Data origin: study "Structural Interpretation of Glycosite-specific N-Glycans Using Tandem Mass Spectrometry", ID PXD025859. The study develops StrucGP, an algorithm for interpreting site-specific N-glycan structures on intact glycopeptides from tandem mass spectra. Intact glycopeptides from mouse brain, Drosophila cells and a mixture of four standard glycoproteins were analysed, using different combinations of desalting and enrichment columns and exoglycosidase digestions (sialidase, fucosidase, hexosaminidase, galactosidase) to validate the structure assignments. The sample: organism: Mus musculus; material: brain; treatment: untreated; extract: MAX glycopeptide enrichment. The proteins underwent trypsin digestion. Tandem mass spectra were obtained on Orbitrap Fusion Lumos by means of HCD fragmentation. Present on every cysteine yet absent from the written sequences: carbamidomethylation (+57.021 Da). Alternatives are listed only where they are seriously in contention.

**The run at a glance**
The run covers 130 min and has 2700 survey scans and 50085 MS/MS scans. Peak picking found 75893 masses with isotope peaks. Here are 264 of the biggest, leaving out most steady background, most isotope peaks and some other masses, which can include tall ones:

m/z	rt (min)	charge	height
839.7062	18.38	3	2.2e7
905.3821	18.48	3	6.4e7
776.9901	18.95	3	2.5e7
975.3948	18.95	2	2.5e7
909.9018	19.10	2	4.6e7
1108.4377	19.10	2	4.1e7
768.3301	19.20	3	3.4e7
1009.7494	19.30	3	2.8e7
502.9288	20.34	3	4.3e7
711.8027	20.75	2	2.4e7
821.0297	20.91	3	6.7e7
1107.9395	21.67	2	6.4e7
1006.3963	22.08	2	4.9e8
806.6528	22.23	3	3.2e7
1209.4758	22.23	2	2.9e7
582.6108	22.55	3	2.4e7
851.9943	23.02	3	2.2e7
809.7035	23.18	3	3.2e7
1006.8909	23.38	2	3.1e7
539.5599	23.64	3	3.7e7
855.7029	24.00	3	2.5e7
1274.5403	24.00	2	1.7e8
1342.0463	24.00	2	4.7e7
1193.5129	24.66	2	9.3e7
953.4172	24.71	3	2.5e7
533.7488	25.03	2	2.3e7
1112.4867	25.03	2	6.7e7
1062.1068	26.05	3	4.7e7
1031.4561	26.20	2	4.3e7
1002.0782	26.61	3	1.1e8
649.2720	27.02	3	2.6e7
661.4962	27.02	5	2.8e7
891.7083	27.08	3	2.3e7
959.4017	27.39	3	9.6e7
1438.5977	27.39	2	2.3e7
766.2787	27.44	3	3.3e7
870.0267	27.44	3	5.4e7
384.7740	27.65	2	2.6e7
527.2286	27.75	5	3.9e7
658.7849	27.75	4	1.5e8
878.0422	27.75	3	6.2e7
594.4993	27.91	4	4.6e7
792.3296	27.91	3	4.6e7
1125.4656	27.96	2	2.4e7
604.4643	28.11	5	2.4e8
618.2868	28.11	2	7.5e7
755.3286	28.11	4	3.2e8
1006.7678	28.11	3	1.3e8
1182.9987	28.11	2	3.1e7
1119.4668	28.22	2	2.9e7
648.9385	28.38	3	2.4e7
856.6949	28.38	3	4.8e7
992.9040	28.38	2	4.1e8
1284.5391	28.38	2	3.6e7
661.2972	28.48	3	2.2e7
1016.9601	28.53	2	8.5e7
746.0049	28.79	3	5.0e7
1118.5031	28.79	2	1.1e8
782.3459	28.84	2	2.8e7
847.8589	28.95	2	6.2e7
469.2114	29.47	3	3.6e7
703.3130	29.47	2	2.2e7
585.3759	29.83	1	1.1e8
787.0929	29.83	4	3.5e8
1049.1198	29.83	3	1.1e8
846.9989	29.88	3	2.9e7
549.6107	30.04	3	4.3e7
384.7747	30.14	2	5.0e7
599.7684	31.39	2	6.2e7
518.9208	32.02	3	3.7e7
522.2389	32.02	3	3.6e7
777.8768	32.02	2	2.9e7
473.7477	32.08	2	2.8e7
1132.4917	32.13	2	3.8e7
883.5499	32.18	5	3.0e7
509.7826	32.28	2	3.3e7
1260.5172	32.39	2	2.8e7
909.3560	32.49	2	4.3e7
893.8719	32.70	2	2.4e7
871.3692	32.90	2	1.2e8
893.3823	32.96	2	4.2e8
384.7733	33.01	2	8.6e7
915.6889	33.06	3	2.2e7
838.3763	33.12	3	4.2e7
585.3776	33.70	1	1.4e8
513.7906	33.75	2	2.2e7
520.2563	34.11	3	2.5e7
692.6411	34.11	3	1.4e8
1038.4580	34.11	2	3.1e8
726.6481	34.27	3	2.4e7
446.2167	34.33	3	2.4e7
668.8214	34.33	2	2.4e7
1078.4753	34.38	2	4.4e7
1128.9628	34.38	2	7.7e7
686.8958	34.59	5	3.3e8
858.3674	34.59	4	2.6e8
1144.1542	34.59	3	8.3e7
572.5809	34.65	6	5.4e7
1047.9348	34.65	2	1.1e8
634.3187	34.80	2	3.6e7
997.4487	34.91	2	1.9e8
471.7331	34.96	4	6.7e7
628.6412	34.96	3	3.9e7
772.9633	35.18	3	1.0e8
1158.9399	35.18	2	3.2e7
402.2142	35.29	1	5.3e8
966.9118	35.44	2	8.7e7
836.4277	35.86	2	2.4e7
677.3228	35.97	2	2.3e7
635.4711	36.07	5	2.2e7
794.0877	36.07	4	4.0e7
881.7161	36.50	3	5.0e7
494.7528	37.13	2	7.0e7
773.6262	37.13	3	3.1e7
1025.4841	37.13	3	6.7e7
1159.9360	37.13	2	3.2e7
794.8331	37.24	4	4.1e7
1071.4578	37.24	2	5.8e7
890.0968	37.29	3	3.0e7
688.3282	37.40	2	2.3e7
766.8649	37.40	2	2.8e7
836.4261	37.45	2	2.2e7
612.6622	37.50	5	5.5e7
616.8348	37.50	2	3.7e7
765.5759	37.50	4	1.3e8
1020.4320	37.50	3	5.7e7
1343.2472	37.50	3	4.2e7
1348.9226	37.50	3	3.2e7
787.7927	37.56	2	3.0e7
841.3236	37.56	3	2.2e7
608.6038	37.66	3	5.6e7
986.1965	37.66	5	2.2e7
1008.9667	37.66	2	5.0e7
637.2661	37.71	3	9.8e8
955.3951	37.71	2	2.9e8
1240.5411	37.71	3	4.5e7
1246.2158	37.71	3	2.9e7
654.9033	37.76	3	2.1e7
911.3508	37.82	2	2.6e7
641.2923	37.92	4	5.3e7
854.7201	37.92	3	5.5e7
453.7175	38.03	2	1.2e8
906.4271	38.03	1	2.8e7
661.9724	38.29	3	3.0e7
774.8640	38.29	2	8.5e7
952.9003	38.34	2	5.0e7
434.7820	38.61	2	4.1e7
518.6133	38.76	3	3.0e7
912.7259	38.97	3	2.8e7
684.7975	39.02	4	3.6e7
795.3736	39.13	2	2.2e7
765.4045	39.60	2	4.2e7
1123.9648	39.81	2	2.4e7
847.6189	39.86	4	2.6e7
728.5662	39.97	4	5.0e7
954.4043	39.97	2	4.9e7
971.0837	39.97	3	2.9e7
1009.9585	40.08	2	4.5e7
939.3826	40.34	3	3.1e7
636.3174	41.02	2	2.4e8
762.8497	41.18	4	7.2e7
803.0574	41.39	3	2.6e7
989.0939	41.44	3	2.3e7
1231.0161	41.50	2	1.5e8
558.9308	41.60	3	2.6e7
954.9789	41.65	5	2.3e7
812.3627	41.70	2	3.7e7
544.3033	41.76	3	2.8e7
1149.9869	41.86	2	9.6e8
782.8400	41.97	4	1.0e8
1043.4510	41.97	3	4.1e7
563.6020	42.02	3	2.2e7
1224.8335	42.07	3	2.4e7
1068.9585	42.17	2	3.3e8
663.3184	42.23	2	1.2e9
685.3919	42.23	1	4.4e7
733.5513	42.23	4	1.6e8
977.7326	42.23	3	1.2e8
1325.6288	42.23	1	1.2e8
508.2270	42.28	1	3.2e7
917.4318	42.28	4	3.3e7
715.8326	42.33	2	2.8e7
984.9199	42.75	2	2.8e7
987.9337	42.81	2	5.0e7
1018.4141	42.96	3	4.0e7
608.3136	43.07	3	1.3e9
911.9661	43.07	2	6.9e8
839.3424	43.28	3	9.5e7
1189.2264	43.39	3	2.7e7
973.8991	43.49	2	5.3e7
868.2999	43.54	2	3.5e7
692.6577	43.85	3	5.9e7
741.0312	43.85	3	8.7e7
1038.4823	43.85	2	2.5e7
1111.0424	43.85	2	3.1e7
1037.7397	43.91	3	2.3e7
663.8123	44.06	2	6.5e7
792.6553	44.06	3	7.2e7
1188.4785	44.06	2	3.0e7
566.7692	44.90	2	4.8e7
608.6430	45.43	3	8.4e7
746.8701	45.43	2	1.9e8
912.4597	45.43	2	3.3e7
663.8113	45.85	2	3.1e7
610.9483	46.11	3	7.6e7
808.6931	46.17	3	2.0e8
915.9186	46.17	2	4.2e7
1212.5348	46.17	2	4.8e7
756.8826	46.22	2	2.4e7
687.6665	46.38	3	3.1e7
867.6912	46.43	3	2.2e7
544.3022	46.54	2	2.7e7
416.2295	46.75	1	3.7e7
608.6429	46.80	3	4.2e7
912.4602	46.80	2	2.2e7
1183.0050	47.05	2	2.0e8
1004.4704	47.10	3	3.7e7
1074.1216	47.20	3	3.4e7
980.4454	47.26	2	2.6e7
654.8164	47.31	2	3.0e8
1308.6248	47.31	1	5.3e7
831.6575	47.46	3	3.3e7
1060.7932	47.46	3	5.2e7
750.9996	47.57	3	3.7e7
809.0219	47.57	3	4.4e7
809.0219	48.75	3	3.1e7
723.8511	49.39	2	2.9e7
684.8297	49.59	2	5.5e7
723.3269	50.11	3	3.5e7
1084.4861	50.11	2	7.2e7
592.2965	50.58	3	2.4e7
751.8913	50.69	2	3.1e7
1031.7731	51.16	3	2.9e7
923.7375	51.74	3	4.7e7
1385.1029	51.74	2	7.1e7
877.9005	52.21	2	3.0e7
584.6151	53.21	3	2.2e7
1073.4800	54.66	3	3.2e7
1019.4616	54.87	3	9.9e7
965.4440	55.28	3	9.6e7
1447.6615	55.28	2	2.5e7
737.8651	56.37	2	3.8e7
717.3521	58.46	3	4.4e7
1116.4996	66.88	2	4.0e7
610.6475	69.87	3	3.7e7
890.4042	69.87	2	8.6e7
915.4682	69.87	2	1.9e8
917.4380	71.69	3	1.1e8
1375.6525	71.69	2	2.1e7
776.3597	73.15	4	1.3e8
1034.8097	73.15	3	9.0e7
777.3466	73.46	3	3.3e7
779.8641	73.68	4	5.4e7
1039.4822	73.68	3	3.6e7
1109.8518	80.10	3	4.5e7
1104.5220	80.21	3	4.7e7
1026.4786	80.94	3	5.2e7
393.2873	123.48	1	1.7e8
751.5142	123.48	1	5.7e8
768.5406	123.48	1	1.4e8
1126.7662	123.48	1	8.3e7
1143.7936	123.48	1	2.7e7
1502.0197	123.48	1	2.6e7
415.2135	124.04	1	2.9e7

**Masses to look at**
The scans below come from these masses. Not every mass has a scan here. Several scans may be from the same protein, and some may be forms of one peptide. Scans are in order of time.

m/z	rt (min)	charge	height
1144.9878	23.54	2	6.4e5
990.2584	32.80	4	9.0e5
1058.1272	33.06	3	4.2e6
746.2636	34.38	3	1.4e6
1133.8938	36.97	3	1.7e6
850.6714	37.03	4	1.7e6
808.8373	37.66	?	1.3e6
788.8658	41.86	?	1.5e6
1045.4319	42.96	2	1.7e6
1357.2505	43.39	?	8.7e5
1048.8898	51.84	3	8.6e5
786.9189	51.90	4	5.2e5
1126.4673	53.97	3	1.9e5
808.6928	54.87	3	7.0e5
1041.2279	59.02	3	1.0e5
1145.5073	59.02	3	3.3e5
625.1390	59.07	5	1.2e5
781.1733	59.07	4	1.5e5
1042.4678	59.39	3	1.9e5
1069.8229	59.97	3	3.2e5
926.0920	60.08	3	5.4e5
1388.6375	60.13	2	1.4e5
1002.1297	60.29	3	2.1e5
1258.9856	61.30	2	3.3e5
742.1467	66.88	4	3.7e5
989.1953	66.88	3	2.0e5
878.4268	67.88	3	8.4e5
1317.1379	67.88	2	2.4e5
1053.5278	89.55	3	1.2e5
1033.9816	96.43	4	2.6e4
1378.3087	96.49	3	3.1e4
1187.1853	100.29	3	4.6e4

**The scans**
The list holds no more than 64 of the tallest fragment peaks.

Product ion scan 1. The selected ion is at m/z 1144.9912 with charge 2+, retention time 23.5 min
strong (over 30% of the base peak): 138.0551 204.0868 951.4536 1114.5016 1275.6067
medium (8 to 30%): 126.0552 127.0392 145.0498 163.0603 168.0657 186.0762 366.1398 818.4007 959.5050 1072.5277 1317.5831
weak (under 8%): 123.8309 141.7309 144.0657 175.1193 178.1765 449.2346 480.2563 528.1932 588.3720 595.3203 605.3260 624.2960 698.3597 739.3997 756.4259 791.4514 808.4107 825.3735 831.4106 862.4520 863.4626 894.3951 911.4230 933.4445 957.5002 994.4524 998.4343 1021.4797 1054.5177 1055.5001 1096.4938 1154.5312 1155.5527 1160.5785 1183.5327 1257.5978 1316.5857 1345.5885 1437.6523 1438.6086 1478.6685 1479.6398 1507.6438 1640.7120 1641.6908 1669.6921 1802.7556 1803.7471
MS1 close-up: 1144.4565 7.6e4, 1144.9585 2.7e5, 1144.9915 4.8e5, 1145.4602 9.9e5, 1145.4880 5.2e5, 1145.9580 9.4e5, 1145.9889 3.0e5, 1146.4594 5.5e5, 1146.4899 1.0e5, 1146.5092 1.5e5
Peak labels: {"449.2346": "y4", "756.4259": "y7 +PPL", "957.5002": "y10 +GGS", "624.2960": "b7", "825.3735": "b9 +NS", "739.3997": "y7-NH3", "138.0551": "oxonium HexNAc fragment", "144.0657": "oxonium HexNAc fragment", "168.0657": "oxonium HexNAc-2H2O", "186.0762": "oxonium HexNAc-H2O", "204.0868": "oxonium HexNAc", "366.1398": "oxonium HexHexNAc", "528.1932": "oxonium Hex2HexNAc", "1072.5277": "Y0", "1275.6067": "Y1"}
Matches:
1. DGGSPPLNSTK carrying about 1216 Da of N-glycan of unsettled composition [0.90]

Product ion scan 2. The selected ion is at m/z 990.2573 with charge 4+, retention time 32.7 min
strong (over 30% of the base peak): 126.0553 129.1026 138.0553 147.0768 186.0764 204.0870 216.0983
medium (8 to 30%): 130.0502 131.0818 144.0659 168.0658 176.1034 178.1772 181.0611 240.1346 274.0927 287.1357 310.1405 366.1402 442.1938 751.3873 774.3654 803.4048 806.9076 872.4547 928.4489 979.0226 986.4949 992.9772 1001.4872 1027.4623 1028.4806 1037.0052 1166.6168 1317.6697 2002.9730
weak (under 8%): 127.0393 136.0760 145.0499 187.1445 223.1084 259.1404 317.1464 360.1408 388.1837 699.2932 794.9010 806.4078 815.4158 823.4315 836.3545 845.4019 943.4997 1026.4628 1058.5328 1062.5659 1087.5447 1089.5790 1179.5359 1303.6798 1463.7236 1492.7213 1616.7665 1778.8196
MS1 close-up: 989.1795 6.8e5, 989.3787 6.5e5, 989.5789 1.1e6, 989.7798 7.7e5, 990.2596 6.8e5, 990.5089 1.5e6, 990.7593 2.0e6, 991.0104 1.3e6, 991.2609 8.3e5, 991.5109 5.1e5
Peak labels: {"943.4997": "y17²⁺", "979.0226": "y18²⁺ +A", "216.0983": "b2 +SQ", "1001.4872": "b17²⁺", "1037.0052": "b18²⁺ +A", "129.1026": "y1-H2O", "774.3654": "b7-H2O", "388.1837": "b7-NH3²⁺", "1028.4806": "b18-NH3²⁺", "136.0760": "imm(Y)"}
Matches:
1. SQKATEFIDYSIEQSHHAILTPLQTHLTMKGSSMK [0.50]

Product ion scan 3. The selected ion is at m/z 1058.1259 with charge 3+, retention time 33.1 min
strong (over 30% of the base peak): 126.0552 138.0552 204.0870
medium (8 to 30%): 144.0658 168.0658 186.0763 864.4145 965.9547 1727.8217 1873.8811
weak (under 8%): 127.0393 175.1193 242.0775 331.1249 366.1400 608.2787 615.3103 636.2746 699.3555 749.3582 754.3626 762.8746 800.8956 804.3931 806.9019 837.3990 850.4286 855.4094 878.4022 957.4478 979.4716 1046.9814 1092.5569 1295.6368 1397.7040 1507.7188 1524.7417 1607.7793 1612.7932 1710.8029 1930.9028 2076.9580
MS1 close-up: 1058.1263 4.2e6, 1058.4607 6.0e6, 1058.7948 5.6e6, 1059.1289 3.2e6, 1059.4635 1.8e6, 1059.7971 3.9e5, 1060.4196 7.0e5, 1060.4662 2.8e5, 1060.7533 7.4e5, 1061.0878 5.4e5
Peak labels: {"175.1193": "y1 +R", "331.1249": "b4", "636.2746": "b7 +PAH", "749.3582": "b8 +L", "878.4022": "b9 +E", "242.0775": "b3-H2O", "608.2787": "a7", "138.0552": "oxonium HexNAc fragment", "144.0658": "oxonium HexNAc fragment", "168.0658": "oxonium HexNAc-2H2O", "186.0763": "oxonium HexNAc-H2O", "204.0870": "oxonium HexNAc", "366.1400": "oxonium HexHexNAc", "762.8746": "Y0²⁺", "864.4145": "Y1²⁺", "965.9547": "Y2²⁺", "1046.9814": "Y3²⁺", "1524.7417": "Y0", "1727.8217": "Y1", "1873.8811": "Y1+Fuc", "1930.9028": "Y2", "2076.9580": "Y2+Fuc"}
Matches:
1. DSGAPAHLESN[Glycan:HexNAc5Hex3Fuc1]ATVR [0.90]

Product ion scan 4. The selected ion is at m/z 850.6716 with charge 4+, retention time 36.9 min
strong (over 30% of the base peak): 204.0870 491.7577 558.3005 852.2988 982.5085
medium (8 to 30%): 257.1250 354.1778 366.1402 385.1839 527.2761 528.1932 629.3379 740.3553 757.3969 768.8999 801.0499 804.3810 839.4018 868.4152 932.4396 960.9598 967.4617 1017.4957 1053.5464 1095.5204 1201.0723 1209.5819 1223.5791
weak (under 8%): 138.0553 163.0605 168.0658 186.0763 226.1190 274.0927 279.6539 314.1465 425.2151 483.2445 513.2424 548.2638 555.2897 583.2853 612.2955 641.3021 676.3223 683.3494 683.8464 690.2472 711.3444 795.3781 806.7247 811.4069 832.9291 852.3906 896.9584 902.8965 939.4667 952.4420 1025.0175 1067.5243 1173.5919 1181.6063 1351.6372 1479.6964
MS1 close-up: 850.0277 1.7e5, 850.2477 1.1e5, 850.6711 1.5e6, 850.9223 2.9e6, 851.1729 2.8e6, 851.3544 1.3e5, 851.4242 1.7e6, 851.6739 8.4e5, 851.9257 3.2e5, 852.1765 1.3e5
Peak labels: {"558.3005": "y5", "279.6539": "y5²⁺", "629.3379": "y6 +A", "757.3969": "y7 +Q", "982.5085": "y9 +PQ", "491.7577": "y9²⁺", "1053.5464": "y10 +A", "527.2761": "y10²⁺", "1181.6063": "y11 +Q", "683.8464": "y13²⁺ +GQ", "768.8999": "y15²⁺ +GL", "832.9291": "y16²⁺ +Q", "896.9584": "y17²⁺ +Q", "1025.0175": "y19²⁺ +QQ", "226.1190": "b2 +PQ", "354.1778": "b3 +Q", "583.2853": "b5 +TQ", "711.3444": "b6 +Q", "839.4018": "b7 +Q", "967.4617": "b8 +Q", "1095.5204": "b9 +Q", "1223.5791": "b10 +Q", "1351.6372": "b11 +Q", "1479.6964": "b12 +Q", "483.2445": "y9-NH3²⁺", "555.2897": "a5", "683.3494": "a6", "811.4069": "a7", "939.4667": "a8", "1067.5243": "a9", "257.1250": "internal QQ", "314.1465": "internal QQG", "385.1839": "internal QQQ", "425.2151": "internal QQAP", "513.2424": "internal QQQQ"}
Matches:
1. PQQTQQQQQQQQQQQGLGQQAPQQAPSQAR [0.40]
2. QPQTQQQQQQQQQQQGLGQQAPQQAPSQAR [0.35]

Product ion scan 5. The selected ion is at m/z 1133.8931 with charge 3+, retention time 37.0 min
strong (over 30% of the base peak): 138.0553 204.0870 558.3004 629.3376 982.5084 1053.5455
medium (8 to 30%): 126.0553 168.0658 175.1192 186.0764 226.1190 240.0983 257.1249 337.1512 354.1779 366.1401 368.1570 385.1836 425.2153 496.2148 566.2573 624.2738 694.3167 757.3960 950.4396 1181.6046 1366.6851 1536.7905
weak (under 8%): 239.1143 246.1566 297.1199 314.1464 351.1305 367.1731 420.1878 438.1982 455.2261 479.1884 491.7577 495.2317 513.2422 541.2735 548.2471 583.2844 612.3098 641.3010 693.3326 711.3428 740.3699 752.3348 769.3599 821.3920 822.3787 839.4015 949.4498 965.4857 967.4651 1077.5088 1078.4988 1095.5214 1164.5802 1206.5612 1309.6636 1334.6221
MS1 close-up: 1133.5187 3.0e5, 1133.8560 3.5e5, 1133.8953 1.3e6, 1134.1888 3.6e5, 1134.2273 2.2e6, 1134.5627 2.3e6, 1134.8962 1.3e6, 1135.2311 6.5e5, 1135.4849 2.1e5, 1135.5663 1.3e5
Peak labels: {"175.1192": "y1 +R", "246.1566": "y2 +A", "558.3004": "y5 +PSQ", "629.3376": "y6 +A", "757.3960": "y7 +Q", "982.5084": "y9 +PQ", "491.7577": "y9²⁺", "1053.5455": "y10 +A", "1181.6046": "y11 +Q", "1309.6636": "y12 +Q", "1366.6851": "y13 +G", "1536.7905": "y15 +GL", "226.1190": "b2 +QP", "354.1779": "b3 +Q", "455.2261": "b4 +T", "583.2844": "b5 +Q", "711.3428": "b6 +Q", "839.4015": "b7 +Q", "967.4651": "b8 +Q", "1095.5214": "b9 +Q", "541.2735": "y5-NH3", "612.3098": "y6-NH3", "740.3699": "y7-NH3", "965.4857": "y9-NH3", "1164.5802": "y11-NH3", "337.1512": "b3-NH3", "438.1982": "b4-NH3", "566.2573": "b5-NH3", "693.3326": "b6-H2O", "694.3167": "b6-NH3", "821.3920": "b7-H2O", "822.3787": "b7-NH3", "949.4498": "b8-H2O", "950.4396": "b8-NH3", "1077.5088": "b9-H2O", "1078.4988": "b9-NH3", "1206.5612": "b10-NH3", "1334.6221": "b11-NH3", "257.1249": "internal QQ", "314.1464": "internal QQG", "385.1836": "internal QQQ", "425.2153": "internal QQAP", "513.2422": "internal QQQQ"}
Matches:
1. QPQTQQQQQQQQQQQGLGQQAPQQAPSQAR [0.99]

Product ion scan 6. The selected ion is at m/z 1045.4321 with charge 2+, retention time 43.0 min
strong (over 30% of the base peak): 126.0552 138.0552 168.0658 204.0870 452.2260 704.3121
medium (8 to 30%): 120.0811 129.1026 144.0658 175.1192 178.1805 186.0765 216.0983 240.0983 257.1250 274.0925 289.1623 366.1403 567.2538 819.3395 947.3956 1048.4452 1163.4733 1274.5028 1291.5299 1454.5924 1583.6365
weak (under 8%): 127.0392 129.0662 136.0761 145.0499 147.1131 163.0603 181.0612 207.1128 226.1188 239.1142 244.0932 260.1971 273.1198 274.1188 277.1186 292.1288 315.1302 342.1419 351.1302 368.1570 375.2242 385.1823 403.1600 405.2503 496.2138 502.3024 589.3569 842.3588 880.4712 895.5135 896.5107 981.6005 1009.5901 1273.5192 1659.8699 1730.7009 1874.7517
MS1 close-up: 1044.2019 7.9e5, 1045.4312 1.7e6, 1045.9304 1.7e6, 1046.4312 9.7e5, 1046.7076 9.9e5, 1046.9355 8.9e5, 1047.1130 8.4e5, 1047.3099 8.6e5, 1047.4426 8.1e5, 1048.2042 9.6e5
Peak labels: {"175.1192": "y1 +R", "289.1623": "y3 +GG", "452.2260": "y4 +Y", "567.2538": "y5 +D", "704.3121": "y6 +H", "819.3395": "y7 +D", "947.3956": "y8 +Q", "1048.4452": "y9 +T", "1163.4733": "y10 +D", "1291.5299": "y11 +Q", "1454.5924": "y12 +Y", "1583.6365": "y13 +E", "1730.7009": "y14 +F", "1874.7517": "y16 +GS", "216.0983": "b2 +SQ", "273.1198": "b3 +G", "1273.5192": "y11-H2O", "1274.5028": "y11-NH3", "342.1419": "b4-H2O", "274.1188": "internal GSF-H2O", "292.1288": "internal GSF", "120.0811": "imm(F)", "136.0761": "imm(Y)"}
Matches:
1. SQGSFEYQDTQDHDYGGR [0.99]

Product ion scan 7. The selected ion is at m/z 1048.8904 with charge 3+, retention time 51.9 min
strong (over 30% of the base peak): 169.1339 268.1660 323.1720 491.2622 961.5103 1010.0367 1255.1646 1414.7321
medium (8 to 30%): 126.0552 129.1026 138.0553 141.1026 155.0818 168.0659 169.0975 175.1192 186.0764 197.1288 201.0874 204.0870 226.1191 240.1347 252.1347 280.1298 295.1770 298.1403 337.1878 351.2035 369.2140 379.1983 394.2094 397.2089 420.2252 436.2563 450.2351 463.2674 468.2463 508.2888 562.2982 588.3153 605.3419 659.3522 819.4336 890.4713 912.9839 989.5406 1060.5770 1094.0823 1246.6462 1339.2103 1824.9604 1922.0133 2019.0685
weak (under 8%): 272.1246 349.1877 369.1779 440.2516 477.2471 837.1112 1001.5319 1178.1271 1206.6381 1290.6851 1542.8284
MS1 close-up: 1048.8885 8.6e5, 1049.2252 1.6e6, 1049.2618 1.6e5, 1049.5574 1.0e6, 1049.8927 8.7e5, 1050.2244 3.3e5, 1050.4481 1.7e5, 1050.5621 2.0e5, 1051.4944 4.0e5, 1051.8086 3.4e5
Peak labels: {"175.1192": "y1 +R", "819.4336": "y9", "890.4713": "y10 +A", "989.5406": "y11 +V", "1060.5770": "y12 +A", "1246.6462": "y14 +GE", "1414.7321": "y16 +PA", "1542.8284": "y17 +K", "1824.9604": "y20 +PGQ", "912.9839": "y20²⁺", "1922.0133": "y21 +P", "961.5103": "y21²⁺", "2019.0685": "y22 +P", "1010.0367": "y22²⁺", "1094.0823": "y24²⁺ +PA", "1178.1271": "y26²⁺ +PA", "1206.6381": "y27²⁺ +G", "1255.1646": "y28²⁺ +P", "1290.6851": "y29²⁺ +A", "1339.2103": "y30²⁺ +P", "201.0874": "b2 +EA", "298.1403": "b3 +P", "397.2089": "b4 +V", "468.2463": "b5 +A", "1001.5319": "y22-NH3²⁺", "280.1298": "b3-H2O", "379.1983": "b4-H2O", "450.2351": "b5-H2O", "369.2140": "a4", "440.2516": "a5", "141.1026": "internal AP-CO", "155.0818": "internal PG", "169.0975": "internal AP", "169.1339": "internal PV-CO", "197.1288": "internal PV", "226.1191": "internal APG", "240.1347": "internal APA", "252.1347": "internal PGP", "268.1660": "internal APV", "323.1720": "internal PAPG", "337.1878": "internal APAP", "349.1877": "internal PPPG", "420.2252": "internal PAPGP", "436.2563": "internal PVAPA", "477.2471": "internal PPPGQ", "491.2622": "internal PAPGPA", "508.2888": "internal PPGQK", "605.3419": "internal PPPGQK"}
Matches:
1. EAPVAPAPGPAPAPPPGQKPAGEAVAGSGSGVLSR [0.99]

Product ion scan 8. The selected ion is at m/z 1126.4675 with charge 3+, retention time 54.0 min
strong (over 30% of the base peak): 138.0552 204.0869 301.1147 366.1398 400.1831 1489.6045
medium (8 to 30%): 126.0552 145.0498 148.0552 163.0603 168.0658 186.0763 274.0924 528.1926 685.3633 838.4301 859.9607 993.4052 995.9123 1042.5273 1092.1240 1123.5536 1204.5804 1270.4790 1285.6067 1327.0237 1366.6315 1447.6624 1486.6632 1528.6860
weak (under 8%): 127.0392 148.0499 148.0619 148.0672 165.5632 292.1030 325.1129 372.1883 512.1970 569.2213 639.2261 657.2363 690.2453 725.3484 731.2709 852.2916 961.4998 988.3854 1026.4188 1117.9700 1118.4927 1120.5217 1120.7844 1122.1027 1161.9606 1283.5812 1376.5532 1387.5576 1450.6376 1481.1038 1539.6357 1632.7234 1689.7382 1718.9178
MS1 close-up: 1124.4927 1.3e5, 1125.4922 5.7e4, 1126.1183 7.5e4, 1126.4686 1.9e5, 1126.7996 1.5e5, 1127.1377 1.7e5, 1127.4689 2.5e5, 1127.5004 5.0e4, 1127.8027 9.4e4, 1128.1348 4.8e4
Peak labels: {"995.9123": "y18²⁺", "1161.9606": "y21²⁺ +GCD", "1270.4790": "y23²⁺ +GC", "1327.0237": "y24²⁺ +L", "1376.5532": "y25²⁺ +V", "1489.6045": "y27²⁺ +PE", "301.1147": "b3 +DGQ", "400.1831": "b4 +V", "725.3484": "b7 +PEV", "838.4301": "b8 +L", "1387.5576": "b13", "1481.1038": "y27-NH3²⁺", "372.1883": "a4", "1120.7844": "precursor-NH3³⁺"}
Matches:
1. DGQVPEVLGCGCDPHGSISSQCDAAGQCQCK [0.60]

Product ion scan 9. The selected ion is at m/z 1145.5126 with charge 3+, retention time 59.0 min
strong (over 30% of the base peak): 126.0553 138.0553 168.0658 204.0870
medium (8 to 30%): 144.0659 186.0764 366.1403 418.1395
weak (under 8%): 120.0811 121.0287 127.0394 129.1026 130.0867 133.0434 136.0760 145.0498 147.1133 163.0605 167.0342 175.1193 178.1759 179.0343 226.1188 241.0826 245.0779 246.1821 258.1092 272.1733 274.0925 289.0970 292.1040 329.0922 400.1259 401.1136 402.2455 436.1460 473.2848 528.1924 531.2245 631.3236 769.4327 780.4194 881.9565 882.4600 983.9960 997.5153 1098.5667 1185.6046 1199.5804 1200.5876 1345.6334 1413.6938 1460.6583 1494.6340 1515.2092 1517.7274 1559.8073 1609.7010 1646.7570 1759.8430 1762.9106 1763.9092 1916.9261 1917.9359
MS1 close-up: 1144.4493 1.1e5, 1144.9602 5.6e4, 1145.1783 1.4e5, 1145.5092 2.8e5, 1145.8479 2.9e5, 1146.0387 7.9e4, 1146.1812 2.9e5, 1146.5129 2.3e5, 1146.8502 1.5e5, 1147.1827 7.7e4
Peak labels: {"147.1133": "y1 +K", "246.1821": "y2 +V", "1185.6046": "b11", "1413.6938": "b13 +EV", "129.1026": "y1-H2O", "130.0867": "y1-NH3", "138.0553": "oxonium HexNAc fragment", "144.0659": "oxonium HexNAc fragment", "168.0658": "oxonium HexNAc-2H2O", "186.0764": "oxonium HexNAc-H2O", "204.0870": "oxonium HexNAc", "366.1403": "oxonium HexHexNAc", "528.1924": "oxonium Hex2HexNAc", "780.4194": "Y0²⁺", "881.9565": "Y1²⁺", "1559.8073": "Y0", "1762.9106": "Y1", "120.0811": "imm(F)", "1763.9092": "Y1+i"}
Matches:
1. LGHTNASIMLFEVK with an N-glycan of about 1874 Da, composition not settled, taking the precursor as the M+1 isotope peak [0.90]

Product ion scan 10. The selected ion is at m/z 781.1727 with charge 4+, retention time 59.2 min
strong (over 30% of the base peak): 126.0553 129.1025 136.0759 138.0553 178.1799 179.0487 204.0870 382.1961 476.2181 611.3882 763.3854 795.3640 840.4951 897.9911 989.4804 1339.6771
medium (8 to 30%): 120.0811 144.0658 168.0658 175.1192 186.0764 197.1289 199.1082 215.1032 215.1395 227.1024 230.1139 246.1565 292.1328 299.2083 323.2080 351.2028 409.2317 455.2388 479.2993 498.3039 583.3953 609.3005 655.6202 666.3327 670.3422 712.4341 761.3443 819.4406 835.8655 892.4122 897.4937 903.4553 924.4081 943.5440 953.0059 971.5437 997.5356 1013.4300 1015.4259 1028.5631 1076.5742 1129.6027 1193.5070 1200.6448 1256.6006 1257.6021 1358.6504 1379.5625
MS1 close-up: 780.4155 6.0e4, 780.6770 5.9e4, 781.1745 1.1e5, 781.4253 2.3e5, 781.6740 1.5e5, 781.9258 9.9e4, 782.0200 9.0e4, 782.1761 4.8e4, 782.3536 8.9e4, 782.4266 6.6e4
Peak labels: {"175.1192": "y1 +R", "409.2317": "y3 +PH", "666.3327": "y6 +GAE", "763.3854": "y7 +P", "382.1961": "y7²⁺", "989.4804": "y9 +PE", "1339.6771": "y13", "670.3422": "y13²⁺", "819.4406": "y16²⁺ +GLK", "897.4937": "y18²⁺ +GV", "498.3039": "b4", "611.3882": "b5 +I", "712.4341": "b6 +T", "840.4951": "b7 +Q", "971.5437": "b8 +M", "1028.5631": "b9 +G", "1129.6027": "b10 +T", "1200.6448": "b11 +A", "953.0059": "y19-NH3²⁺", "583.3953": "a5", "943.5440": "a8", "197.1289": "internal PV", "199.1082": "internal PE-CO", "215.1395": "internal IT", "227.1024": "internal PE", "230.1139": "internal TQ", "299.2083": "internal GLK", "351.2028": "internal PGPV", "897.9911": "y18²⁺+i"}
Matches:
1. RDILITQMGTAQGVGLKPGPVPEPGAEPHR [0.99]

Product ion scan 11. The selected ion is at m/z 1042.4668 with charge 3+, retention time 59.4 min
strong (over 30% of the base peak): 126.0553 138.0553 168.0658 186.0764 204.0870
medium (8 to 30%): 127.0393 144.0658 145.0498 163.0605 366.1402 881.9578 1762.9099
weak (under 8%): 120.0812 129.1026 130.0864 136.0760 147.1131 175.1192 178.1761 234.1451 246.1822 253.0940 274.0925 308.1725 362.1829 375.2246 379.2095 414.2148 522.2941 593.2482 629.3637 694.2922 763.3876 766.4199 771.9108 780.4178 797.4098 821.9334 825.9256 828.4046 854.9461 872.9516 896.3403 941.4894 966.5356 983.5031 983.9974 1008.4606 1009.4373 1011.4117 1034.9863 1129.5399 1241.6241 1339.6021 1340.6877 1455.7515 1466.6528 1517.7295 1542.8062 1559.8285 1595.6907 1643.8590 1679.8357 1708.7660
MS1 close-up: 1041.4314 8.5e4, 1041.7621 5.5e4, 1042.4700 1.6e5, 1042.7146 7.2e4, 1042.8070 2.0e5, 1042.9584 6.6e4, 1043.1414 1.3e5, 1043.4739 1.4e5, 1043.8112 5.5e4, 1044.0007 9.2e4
Peak labels: {"147.1131": "y1 +K", "246.1822": "y2 +V", "375.2246": "y3 +E", "522.2941": "y4 +F", "766.4199": "y6 +ML", "966.5356": "y8 +SI", "308.1725": "b3 +LGH", "129.1026": "y1-H2O", "130.0864": "y1-NH3", "138.0553": "oxonium HexNAc fragment", "144.0658": "oxonium HexNAc fragment", "168.0658": "oxonium HexNAc-2H2O", "186.0764": "oxonium HexNAc-H2O", "204.0870": "oxonium HexNAc", "366.1402": "oxonium HexHexNAc", "780.4178": "Y0²⁺", "881.9578": "Y1²⁺", "983.5031": "Y2²⁺", "1559.8285": "Y0", "1762.9099": "Y1", "120.0812": "imm(F)", "983.9974": "Y2²⁺+i"}
Matches:
1. LGHTN[Glycan:HexNAc3Hex5Fuc1]ASIMLFEVK [0.90]

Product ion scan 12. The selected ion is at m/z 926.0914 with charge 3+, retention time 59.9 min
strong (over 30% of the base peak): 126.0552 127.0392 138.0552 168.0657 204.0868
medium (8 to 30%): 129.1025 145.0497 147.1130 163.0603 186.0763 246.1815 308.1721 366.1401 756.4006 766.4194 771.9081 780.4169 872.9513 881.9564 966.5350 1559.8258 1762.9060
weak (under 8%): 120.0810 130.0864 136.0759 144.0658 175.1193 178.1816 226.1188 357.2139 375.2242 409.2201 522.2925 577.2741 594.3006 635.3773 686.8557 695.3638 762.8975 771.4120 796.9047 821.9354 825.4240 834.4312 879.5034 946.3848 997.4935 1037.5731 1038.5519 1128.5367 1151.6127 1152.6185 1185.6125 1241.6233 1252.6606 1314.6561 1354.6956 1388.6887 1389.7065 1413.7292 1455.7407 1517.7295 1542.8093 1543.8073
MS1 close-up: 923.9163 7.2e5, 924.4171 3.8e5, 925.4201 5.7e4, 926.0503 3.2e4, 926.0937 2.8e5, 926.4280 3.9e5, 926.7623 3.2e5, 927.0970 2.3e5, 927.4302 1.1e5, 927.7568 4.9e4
Peak labels: {"147.1130": "y1 +K", "246.1815": "y2 +V", "375.2242": "y3 +E", "522.2925": "y4 +F", "635.3773": "y5 +L", "766.4194": "y6 +M", "879.5034": "y7 +I", "966.5350": "y8 +S", "1037.5731": "y9 +A", "1151.6127": "y10 +N", "1252.6606": "y11 +T", "695.3638": "y12²⁺ +H", "308.1721": "b3 +LGH", "409.2201": "b4 +T", "594.3006": "b6 +NA", "1185.6125": "b11", "1314.6561": "b12 +E", "1413.7292": "b13 +V", "129.1025": "y1-H2O", "130.0864": "y1-NH3", "357.2139": "y3-H2O", "686.8557": "y12-NH3²⁺", "577.2741": "b6-NH3", "138.0552": "oxonium HexNAc fragment", "144.0658": "oxonium HexNAc fragment", "168.0657": "oxonium HexNAc-2H2O", "186.0763": "oxonium HexNAc-H2O", "204.0868": "oxonium HexNAc", "366.1401": "oxonium HexHexNAc", "780.4169": "Y0²⁺", "881.9564": "Y1²⁺", "1559.8258": "Y0", "1762.9060": "Y1", "120.0810": "imm(F)", "1152.6185": "y10+i"}
Matches:
1. LGHTN[Glycan:HexNAc2Hex5]ASIMLFEVK [0.90]

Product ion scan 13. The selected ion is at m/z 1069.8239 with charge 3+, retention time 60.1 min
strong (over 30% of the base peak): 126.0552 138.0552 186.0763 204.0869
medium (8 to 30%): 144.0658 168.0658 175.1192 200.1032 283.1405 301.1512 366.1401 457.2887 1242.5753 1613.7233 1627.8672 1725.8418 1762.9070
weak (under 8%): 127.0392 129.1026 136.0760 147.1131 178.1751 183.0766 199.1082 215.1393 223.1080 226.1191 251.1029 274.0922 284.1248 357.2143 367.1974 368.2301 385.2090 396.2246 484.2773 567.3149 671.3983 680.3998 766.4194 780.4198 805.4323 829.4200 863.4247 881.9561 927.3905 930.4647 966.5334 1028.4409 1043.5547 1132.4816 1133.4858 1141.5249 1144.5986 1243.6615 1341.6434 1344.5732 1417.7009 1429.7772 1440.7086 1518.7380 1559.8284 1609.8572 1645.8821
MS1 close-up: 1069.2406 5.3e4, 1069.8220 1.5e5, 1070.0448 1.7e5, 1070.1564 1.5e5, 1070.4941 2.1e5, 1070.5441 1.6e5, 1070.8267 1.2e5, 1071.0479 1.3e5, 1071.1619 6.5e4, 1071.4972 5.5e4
Peak labels: {"147.1131": "y1 +K", "766.4194": "y6", "966.5334": "y8 +SI", "129.1026": "y1-H2O", "357.2143": "y3-H2O", "567.3149": "y10-H2O²⁺", "138.0552": "oxonium HexNAc fragment", "144.0658": "oxonium HexNAc fragment", "168.0658": "oxonium HexNAc-2H2O", "186.0763": "oxonium HexNAc-H2O", "204.0869": "oxonium HexNAc", "366.1401": "oxonium HexHexNAc", "780.4198": "Y0²⁺", "881.9561": "Y1²⁺", "1559.8284": "Y0", "1762.9070": "Y1"}
Matches:
1. LGHTNASIMLFEVK, glycosylated (about 1648 Da of glycan, composition uncertain) [0.90]

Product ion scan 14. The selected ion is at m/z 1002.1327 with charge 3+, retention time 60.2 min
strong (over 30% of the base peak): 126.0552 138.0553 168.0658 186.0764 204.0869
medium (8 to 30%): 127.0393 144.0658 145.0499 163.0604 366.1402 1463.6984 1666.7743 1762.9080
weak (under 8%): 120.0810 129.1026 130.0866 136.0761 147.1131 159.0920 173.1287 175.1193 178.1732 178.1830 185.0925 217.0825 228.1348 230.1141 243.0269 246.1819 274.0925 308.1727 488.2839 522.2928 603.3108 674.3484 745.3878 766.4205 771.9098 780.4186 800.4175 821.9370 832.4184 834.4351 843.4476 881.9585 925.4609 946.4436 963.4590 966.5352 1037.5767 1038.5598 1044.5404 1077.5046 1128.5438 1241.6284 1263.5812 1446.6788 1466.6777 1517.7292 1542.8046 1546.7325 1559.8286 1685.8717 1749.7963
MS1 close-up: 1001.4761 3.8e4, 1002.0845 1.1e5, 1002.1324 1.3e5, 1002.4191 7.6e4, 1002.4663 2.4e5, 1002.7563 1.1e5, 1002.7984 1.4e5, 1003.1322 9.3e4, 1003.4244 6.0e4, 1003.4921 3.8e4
Peak labels: {"147.1131": "y1 +K", "246.1819": "y2 +V", "522.2928": "y4 +FE", "766.4205": "y6 +ML", "966.5352": "y8 +SI", "1037.5767": "y9 +A", "308.1727": "b3 +LGH", "925.4609": "b9", "129.1026": "y1-H2O", "130.0866": "y1-NH3", "138.0553": "oxonium HexNAc fragment", "144.0658": "oxonium HexNAc fragment", "168.0658": "oxonium HexNAc-2H2O", "186.0764": "oxonium HexNAc-H2O", "204.0869": "oxonium HexNAc", "366.1402": "oxonium HexHexNAc", "780.4186": "Y0²⁺", "881.9585": "Y1²⁺", "1559.8286": "Y0", "1762.9080": "Y1", "120.0810": "imm(F)"}
Matches:
1. LGHTNASIMLFEVK with an N-glycan of about 1445 Da, composition not settled [0.90]

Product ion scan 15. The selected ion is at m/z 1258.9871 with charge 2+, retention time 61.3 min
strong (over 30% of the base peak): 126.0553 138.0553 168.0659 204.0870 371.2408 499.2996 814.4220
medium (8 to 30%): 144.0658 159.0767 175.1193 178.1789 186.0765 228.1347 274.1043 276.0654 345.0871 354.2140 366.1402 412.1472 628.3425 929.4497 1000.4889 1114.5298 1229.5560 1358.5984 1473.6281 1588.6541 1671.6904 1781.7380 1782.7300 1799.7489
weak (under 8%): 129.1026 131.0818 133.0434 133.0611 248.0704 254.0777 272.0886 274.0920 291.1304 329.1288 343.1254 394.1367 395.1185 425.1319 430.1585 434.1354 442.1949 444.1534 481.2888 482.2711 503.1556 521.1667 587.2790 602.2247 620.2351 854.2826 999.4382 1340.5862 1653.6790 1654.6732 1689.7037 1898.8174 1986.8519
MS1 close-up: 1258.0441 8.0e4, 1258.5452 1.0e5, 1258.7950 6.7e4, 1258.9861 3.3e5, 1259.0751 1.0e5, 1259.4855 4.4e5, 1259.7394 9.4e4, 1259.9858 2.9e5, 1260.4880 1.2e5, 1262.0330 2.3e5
Peak labels: {"175.1193": "y1 +R", "371.2408": "y3 +PV", "499.2996": "y4 +Q", "628.3425": "y5 +E", "814.4220": "y6 +W", "929.4497": "y7 +D", "1000.4889": "y8 +A", "1114.5298": "y9 +N", "1229.5560": "y10 +D", "1358.5984": "y11 +E", "1473.6281": "y12 +D", "1588.6541": "y13 +D", "159.0767": "b2 +SA", "274.1043": "b3 +D", "434.1354": "b4 +C", "521.1667": "b5 +S", "620.2351": "b6 +V", "354.2140": "y3-NH3", "481.2888": "y4-H2O", "482.2711": "y4-NH3", "1340.5862": "y11-H2O", "1671.6904": "y14-H3PO4", "1799.7489": "y15-H3PO4", "1898.8174": "y16-H3PO4", "503.1556": "b5-H2O", "602.2247": "b6-H2O", "131.0818": "a2", "228.1347": "internal VQ", "248.0704": "internal CS", "276.0654": "internal DC", "430.1585": "internal EDNA", "133.0434": "imm(C(cam))"}
Matches:
1. SADCSVQT[Phospho]DDEDNADWEQPVR [0.99]

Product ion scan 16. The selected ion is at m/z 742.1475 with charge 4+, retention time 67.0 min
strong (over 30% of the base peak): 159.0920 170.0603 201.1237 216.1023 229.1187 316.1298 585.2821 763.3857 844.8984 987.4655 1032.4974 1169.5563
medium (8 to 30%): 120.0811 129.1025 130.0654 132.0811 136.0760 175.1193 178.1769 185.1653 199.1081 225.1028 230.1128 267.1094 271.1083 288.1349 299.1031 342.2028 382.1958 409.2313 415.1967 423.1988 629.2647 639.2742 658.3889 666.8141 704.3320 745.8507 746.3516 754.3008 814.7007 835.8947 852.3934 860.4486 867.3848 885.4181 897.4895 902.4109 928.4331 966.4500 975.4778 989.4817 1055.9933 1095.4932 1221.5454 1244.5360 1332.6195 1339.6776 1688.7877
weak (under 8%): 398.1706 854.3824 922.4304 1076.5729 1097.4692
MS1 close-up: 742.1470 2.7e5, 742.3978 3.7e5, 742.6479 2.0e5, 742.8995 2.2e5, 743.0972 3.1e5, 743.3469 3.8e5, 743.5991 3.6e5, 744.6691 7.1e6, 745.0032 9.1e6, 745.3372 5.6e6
Relative to scan 10, the neutral mass is about 156.10 Da lighter. Shared peaks include scan 10's y1, y3, y7, y7²⁺, y9, y13 and y18²⁺. Moved by the same mass: that scan's b4 to 342.2028 (b3 here).
Peak labels: {"175.1193": "y1 +R", "409.2313": "y3 +PH", "763.3857": "y7", "382.1958": "y7²⁺", "989.4817": "y9 +PE", "1339.6776": "y13", "897.4895": "y18²⁺", "229.1187": "b2 +DI", "342.2028": "b3 +L", "201.1237": "a2", "230.1128": "internal GTA"}
Matches:
1. DILITQMGTAQGVGLKPGPVPEPGAEPHR [0.90]

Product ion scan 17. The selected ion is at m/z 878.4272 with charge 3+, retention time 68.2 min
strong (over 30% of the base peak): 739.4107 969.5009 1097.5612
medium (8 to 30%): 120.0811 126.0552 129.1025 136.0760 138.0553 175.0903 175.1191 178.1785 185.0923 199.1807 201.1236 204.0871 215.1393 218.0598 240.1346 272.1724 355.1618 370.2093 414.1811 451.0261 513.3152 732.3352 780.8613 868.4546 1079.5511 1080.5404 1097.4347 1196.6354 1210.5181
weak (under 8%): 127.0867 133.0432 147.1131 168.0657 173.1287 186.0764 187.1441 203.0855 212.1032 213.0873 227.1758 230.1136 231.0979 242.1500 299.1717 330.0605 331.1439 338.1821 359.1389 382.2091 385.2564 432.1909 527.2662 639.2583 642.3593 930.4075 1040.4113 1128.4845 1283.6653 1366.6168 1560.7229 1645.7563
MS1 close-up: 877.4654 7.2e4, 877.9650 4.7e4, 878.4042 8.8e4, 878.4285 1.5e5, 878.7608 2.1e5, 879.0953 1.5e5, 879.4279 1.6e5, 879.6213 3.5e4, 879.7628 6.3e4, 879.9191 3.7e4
Peak labels: {"175.1191": "y1 +R", "272.1724": "y2 +P", "385.2564": "y3 +L", "513.3152": "y4 +Q", "642.3593": "y5 +E", "739.4107": "y6 +P", "370.2093": "y6²⁺", "868.4546": "y7 +E", "969.5009": "y8 +T", "1097.5612": "y9 +Q", "1196.6354": "y10 +V", "1283.6653": "y11 +S", "1645.7563": "y14 +SDC", "203.0855": "b2 +AM", "1079.5511": "y9-H2O", "1080.5404": "y9-NH3", "359.1389": "b4-H2O", "175.0903": "a2", "173.1287": "internal IS-CO", "187.1441": "internal TI-CO", "201.1236": "internal IS", "212.1032": "internal QT-H2O", "213.0873": "internal TE-H2O", "215.1393": "internal TI", "230.1136": "internal QT", "231.0979": "internal TE", "242.1500": "internal IQ", "299.1717": "internal GIQ", "355.1618": "internal PEQ", "133.0432": "imm(C(cam))"}
Matches:
1. AMSSVGIQTISDCSVQTEPEQLPR [0.99]

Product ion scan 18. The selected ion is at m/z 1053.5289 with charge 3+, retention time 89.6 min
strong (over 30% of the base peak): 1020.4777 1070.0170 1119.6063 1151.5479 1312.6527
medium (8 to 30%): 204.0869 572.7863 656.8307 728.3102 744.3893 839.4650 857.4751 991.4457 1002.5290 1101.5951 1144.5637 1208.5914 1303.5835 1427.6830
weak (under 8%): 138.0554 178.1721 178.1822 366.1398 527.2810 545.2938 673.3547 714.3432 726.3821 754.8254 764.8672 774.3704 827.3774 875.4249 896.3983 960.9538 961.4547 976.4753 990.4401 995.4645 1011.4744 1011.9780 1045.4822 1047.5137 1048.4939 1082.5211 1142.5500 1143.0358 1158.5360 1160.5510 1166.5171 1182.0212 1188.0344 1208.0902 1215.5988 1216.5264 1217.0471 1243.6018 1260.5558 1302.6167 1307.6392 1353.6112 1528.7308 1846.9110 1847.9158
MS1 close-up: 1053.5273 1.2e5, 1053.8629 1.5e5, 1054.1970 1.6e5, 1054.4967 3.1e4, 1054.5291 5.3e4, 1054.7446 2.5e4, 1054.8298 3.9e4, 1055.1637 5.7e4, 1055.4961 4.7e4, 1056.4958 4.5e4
Peak labels: {"1020.4777": "y10", "1047.5137": "b10", "1144.5637": "b11 +P", "572.7863": "b11²⁺", "1215.5988": "b12 +A", "1312.6527": "b13 +P", "656.8307": "b13²⁺", "1070.0170": "b22²⁺"}
Matches:
1. RAPANTTHTPPAPGGALPSLACSSGGGWLSNR [0.60]

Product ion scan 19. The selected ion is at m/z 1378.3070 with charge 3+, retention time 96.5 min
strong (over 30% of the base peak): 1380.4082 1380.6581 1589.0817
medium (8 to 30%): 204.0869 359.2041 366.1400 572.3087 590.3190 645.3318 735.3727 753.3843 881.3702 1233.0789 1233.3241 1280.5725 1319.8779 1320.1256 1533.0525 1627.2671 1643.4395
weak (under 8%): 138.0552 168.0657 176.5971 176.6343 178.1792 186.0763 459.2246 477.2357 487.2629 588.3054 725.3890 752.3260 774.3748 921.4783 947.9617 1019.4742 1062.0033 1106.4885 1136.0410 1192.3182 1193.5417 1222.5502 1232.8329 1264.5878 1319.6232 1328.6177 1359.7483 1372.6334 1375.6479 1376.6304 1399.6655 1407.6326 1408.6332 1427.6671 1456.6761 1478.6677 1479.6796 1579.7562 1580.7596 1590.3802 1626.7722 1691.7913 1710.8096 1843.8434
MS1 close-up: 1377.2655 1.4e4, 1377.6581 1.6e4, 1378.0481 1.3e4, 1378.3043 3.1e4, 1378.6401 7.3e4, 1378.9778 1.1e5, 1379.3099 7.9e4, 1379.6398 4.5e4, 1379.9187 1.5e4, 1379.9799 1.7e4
Peak labels: {"359.2041": "y3 +PSR", "487.2629": "y4 +Q", "588.3054": "y5 +T", "645.3318": "y6 +G", "774.3748": "y7 +E", "1019.4742": "y10 +SSA", "1193.5417": "y12 +SS", "1280.5725": "y13 +S", "1579.7562": "y16 +SLV", "947.9617": "y19²⁺ +PFA", "1062.0033": "y22²⁺ +GGN", "1626.7722": "y32²⁺", "752.3260": "b6", "881.3702": "b7 +E", "1222.5502": "b10 +PML", "1407.6326": "b12 +NA", "1478.6677": "b13 +A", "1372.6334": "precursor-NH3³⁺", "1408.6332": "b12+i", "1479.6796": "b13+i", "1580.7596": "y16+i"}
Matches:
1. MYTDIQEPMLNAAQEQFGGNPFASLVSSSSSAEGTQPSR [0.90]

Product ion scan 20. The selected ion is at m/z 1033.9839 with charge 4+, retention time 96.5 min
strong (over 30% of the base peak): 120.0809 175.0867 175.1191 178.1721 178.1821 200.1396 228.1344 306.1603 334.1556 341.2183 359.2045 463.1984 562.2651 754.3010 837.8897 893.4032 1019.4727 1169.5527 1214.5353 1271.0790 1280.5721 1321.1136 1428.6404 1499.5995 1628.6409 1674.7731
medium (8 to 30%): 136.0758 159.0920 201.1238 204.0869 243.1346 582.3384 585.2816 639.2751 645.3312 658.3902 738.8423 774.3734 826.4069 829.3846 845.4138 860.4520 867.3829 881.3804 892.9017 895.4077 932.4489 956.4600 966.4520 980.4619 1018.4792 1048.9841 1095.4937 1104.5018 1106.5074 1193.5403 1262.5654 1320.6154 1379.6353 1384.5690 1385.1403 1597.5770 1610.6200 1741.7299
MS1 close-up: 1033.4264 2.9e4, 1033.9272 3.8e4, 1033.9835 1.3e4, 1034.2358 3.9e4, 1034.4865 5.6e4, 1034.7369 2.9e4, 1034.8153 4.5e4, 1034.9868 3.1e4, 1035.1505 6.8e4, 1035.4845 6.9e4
The same neutral mass as scan 19, in a different charge state and at about the same time. Recurring here: that scan's b7, y3, y6, y7, y10, y12 and y13.
Peak labels: {"175.1191": "y1 +R", "359.2045": "y3 +PS", "645.3312": "y6 +GTQ", "774.3734": "y7 +E", "845.4138": "y8 +A", "932.4489": "y9 +S", "1019.4727": "y10 +S", "1106.5074": "y11 +S", "1193.5403": "y12 +S", "1280.5721": "y13 +S", "1379.6353": "y14 +V", "881.3804": "b7", "1262.5654": "y13-H2O", "120.0809": "imm(F)", "136.0758": "imm(Y)"}
Matches:
1. MYTDIQEPMLNAAQEQFGGNPFASLVSSSSSAEGTQPSR [0.90]
Probable co-eluting peptide: FWEVISDEHGIDPTGSYHGDSDLQLER [z=3] - b2 334.1556, b3 463.1984, b4 562.2651, y5 658.3902, y7 860.4520, y10 1169.5527, b12 1428.6404, y15 1674.7731

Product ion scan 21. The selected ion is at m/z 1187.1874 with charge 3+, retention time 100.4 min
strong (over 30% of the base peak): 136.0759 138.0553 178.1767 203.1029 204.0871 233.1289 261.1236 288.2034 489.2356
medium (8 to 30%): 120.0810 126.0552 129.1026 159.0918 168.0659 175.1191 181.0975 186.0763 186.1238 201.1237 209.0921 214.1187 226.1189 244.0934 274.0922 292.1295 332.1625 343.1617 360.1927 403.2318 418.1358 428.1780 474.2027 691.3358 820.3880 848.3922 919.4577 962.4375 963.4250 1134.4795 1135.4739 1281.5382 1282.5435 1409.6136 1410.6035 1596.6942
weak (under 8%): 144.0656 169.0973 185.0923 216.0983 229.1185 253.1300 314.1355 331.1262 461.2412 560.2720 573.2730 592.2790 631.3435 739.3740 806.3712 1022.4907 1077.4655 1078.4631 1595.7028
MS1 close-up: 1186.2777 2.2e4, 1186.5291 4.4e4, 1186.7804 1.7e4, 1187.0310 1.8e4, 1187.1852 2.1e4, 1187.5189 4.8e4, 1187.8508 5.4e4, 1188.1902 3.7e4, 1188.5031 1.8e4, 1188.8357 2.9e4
Peak labels: {"175.1191": "y1 +R", "288.2034": "y2 +I", "403.2318": "y3 +D", "631.3435": "y5 +LD", "848.3922": "y7 +GC", "962.4375": "y8 +N", "1077.4655": "y9 +D", "1134.4795": "y10 +G", "1409.6136": "y13 +GAF", "1595.7028": "y14 +W", "214.1187": "b2 +NV", "343.1617": "b3 +E", "186.1238": "a2", "120.0810": "imm(F)", "159.0918": "imm(W)", "1078.4631": "y9+i", "1596.6942": "y14+i"}
Matches:
1. NVETLEGNQGQMCINM[Oxidation]EWGAFGDNGCLDDIR [0.50]
2. NVETLEGNQGQM[Oxidation]CINMEWGAFGDNGCLDDIR [0.40]

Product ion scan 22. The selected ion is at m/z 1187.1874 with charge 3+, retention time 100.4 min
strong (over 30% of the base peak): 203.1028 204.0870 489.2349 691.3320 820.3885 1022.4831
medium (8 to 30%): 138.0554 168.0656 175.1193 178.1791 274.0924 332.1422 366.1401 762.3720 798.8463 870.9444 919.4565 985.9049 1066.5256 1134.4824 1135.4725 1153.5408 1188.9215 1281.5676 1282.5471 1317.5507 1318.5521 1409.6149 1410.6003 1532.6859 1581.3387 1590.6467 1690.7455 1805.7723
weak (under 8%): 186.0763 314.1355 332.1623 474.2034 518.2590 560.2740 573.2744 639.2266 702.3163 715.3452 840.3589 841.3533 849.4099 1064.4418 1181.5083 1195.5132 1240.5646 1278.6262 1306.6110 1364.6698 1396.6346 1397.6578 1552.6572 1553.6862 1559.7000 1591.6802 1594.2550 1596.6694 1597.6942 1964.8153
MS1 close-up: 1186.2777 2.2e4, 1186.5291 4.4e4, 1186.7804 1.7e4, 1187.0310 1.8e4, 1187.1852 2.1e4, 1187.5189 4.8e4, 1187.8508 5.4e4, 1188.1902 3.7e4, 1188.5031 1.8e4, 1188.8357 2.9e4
Peak labels: {"175.1193": "y1 +R", "518.2590": "y4 +DDI", "1134.4824": "y10", "1281.5676": "y11 +F", "1409.6149": "y13 +GA", "1964.8153": "b17", "1181.5083": "precursor-NH3³⁺"}
Matches:
1. NVETLEGNQGQMCINM[Oxidation]EWGAFGDNGCLDDIR [0.30]
2. NVETLEGNQGQM[Oxidation]CINMEWGAFGDNGCLDDIR [0.25]

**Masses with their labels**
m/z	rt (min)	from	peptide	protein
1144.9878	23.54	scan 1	DGGSPPLNSTK carrying about 1216 Da of N-glycan of unsettled composition	PCDH17
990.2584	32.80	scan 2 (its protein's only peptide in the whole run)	SQKATEFIDYSIEQSHHAILTPLQTHLTMKGSSMK (only a guess)	PBOV1, if the peptide is right (rests on one peptide)
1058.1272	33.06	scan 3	DSGAPAHLESN[Glycan:HexNAc5Hex3Fuc1]ATVR	PCDH17
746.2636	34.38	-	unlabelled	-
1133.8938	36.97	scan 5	QPQTQQQQQQQQQQQGLGQQAPQQAPSQAR	Bsn
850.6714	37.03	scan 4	PQQTQQQQQQQQQQQGLGQQAPQQAPSQAR (only a guess)	-
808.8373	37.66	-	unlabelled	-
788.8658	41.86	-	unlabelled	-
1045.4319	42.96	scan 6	SQGSFEYQDTQDHDYGGR	Bsn
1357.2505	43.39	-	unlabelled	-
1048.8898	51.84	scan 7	EAPVAPAPGPAPAPPPGQKPAGEAVAGSGSGVLSR	Bsn
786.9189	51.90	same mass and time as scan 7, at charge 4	EAPVAPAPGPAPAPPPGQKPAGEAVAGSGSGVLSR	Bsn
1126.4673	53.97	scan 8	DGQVPEVLGCGCDPHGSISSQCDAAGQCQCK (uncertain)	Hspg2, if the peptide is right
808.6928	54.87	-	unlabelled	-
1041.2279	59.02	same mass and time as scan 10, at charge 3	RDILITQMGTAQGVGLKPGPVPEPGAEPHR	Bsn
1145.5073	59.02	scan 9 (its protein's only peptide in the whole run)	LGHTNASIMLFEVK, glycosylated (about 1874 Da of glycan, composition uncertain), taking the precursor as the M+1 isotope peak	NTM (or a close relative) (rests on one peptide)
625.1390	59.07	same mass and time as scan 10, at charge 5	RDILITQMGTAQGVGLKPGPVPEPGAEPHR	Bsn
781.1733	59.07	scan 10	RDILITQMGTAQGVGLKPGPVPEPGAEPHR	Bsn
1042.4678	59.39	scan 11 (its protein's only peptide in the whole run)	LGHTN[Glycan:HexNAc3Hex5Fuc1]ASIMLFEVK	NTM (or a close relative) (rests on one peptide)
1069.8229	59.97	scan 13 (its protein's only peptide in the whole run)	LGHTNASIMLFEVK with an N-glycan of about 1648 Da, composition not settled	NTM (or a close relative) (rests on one peptide)
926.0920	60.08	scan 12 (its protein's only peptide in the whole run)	LGHTN[Glycan:HexNAc2Hex5]ASIMLFEVK	NTM (or a close relative) (rests on one peptide)
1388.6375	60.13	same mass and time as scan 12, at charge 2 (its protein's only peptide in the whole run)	LGHTN[Glycan:HexNAc2Hex5]ASIMLFEVK	NTM (or a close relative) (rests on one peptide)
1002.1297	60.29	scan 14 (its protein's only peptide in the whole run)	LGHTNASIMLFEVK carrying about 1445 Da of N-glycan of unsettled composition	NTM (or a close relative) (rests on one peptide)
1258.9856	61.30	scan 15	SADCSVQT[Phospho]DDEDNADWEQPVR	Bsn
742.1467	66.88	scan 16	DILITQMGTAQGVGLKPGPVPEPGAEPHR	Bsn
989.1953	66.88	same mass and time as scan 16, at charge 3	DILITQMGTAQGVGLKPGPVPEPGAEPHR	Bsn
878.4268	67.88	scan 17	AMSSVGIQTISDCSVQTEPEQLPR	Bsn
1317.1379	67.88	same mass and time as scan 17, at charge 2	AMSSVGIQTISDCSVQTEPEQLPR	Bsn
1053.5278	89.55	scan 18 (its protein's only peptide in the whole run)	RAPANTTHTPPAPGGALPSLACSSGGGWLSNR (uncertain)	Egg-white cystatin (A0A8V0Z816), if the peptide is right (rests on one peptide)
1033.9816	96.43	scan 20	MYTDIQEPMLNAAQEQFGGNPFASLVSSSSSAEGTQPSR	Ubqln1
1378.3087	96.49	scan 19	MYTDIQEPMLNAAQEQFGGNPFASLVSSSSSAEGTQPSR	Ubqln1
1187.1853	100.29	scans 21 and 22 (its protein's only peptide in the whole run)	NVETLEGNQGQMCINM[Oxidation]EWGAFGDNGCLDDIR (site uncertain)	HK1 (rests on one peptide)

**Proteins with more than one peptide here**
- Scans 1 and 3: 2 peptides of Protocadherin-17 (PCDH17, O14917, Homo sapiens). These scans cover residues 446-456 and 556-570 of its 1159 residues.
- Scans 5, 6, 7, 10, 15, 16 and 17: 7 peptides of Protein bassoon (Bsn, O88737). These scans cover residues 1233-1250, 1819-1848, 2325-2359, 2615-2635, 2669-2692 and 3784-3813 of its 3942 residues.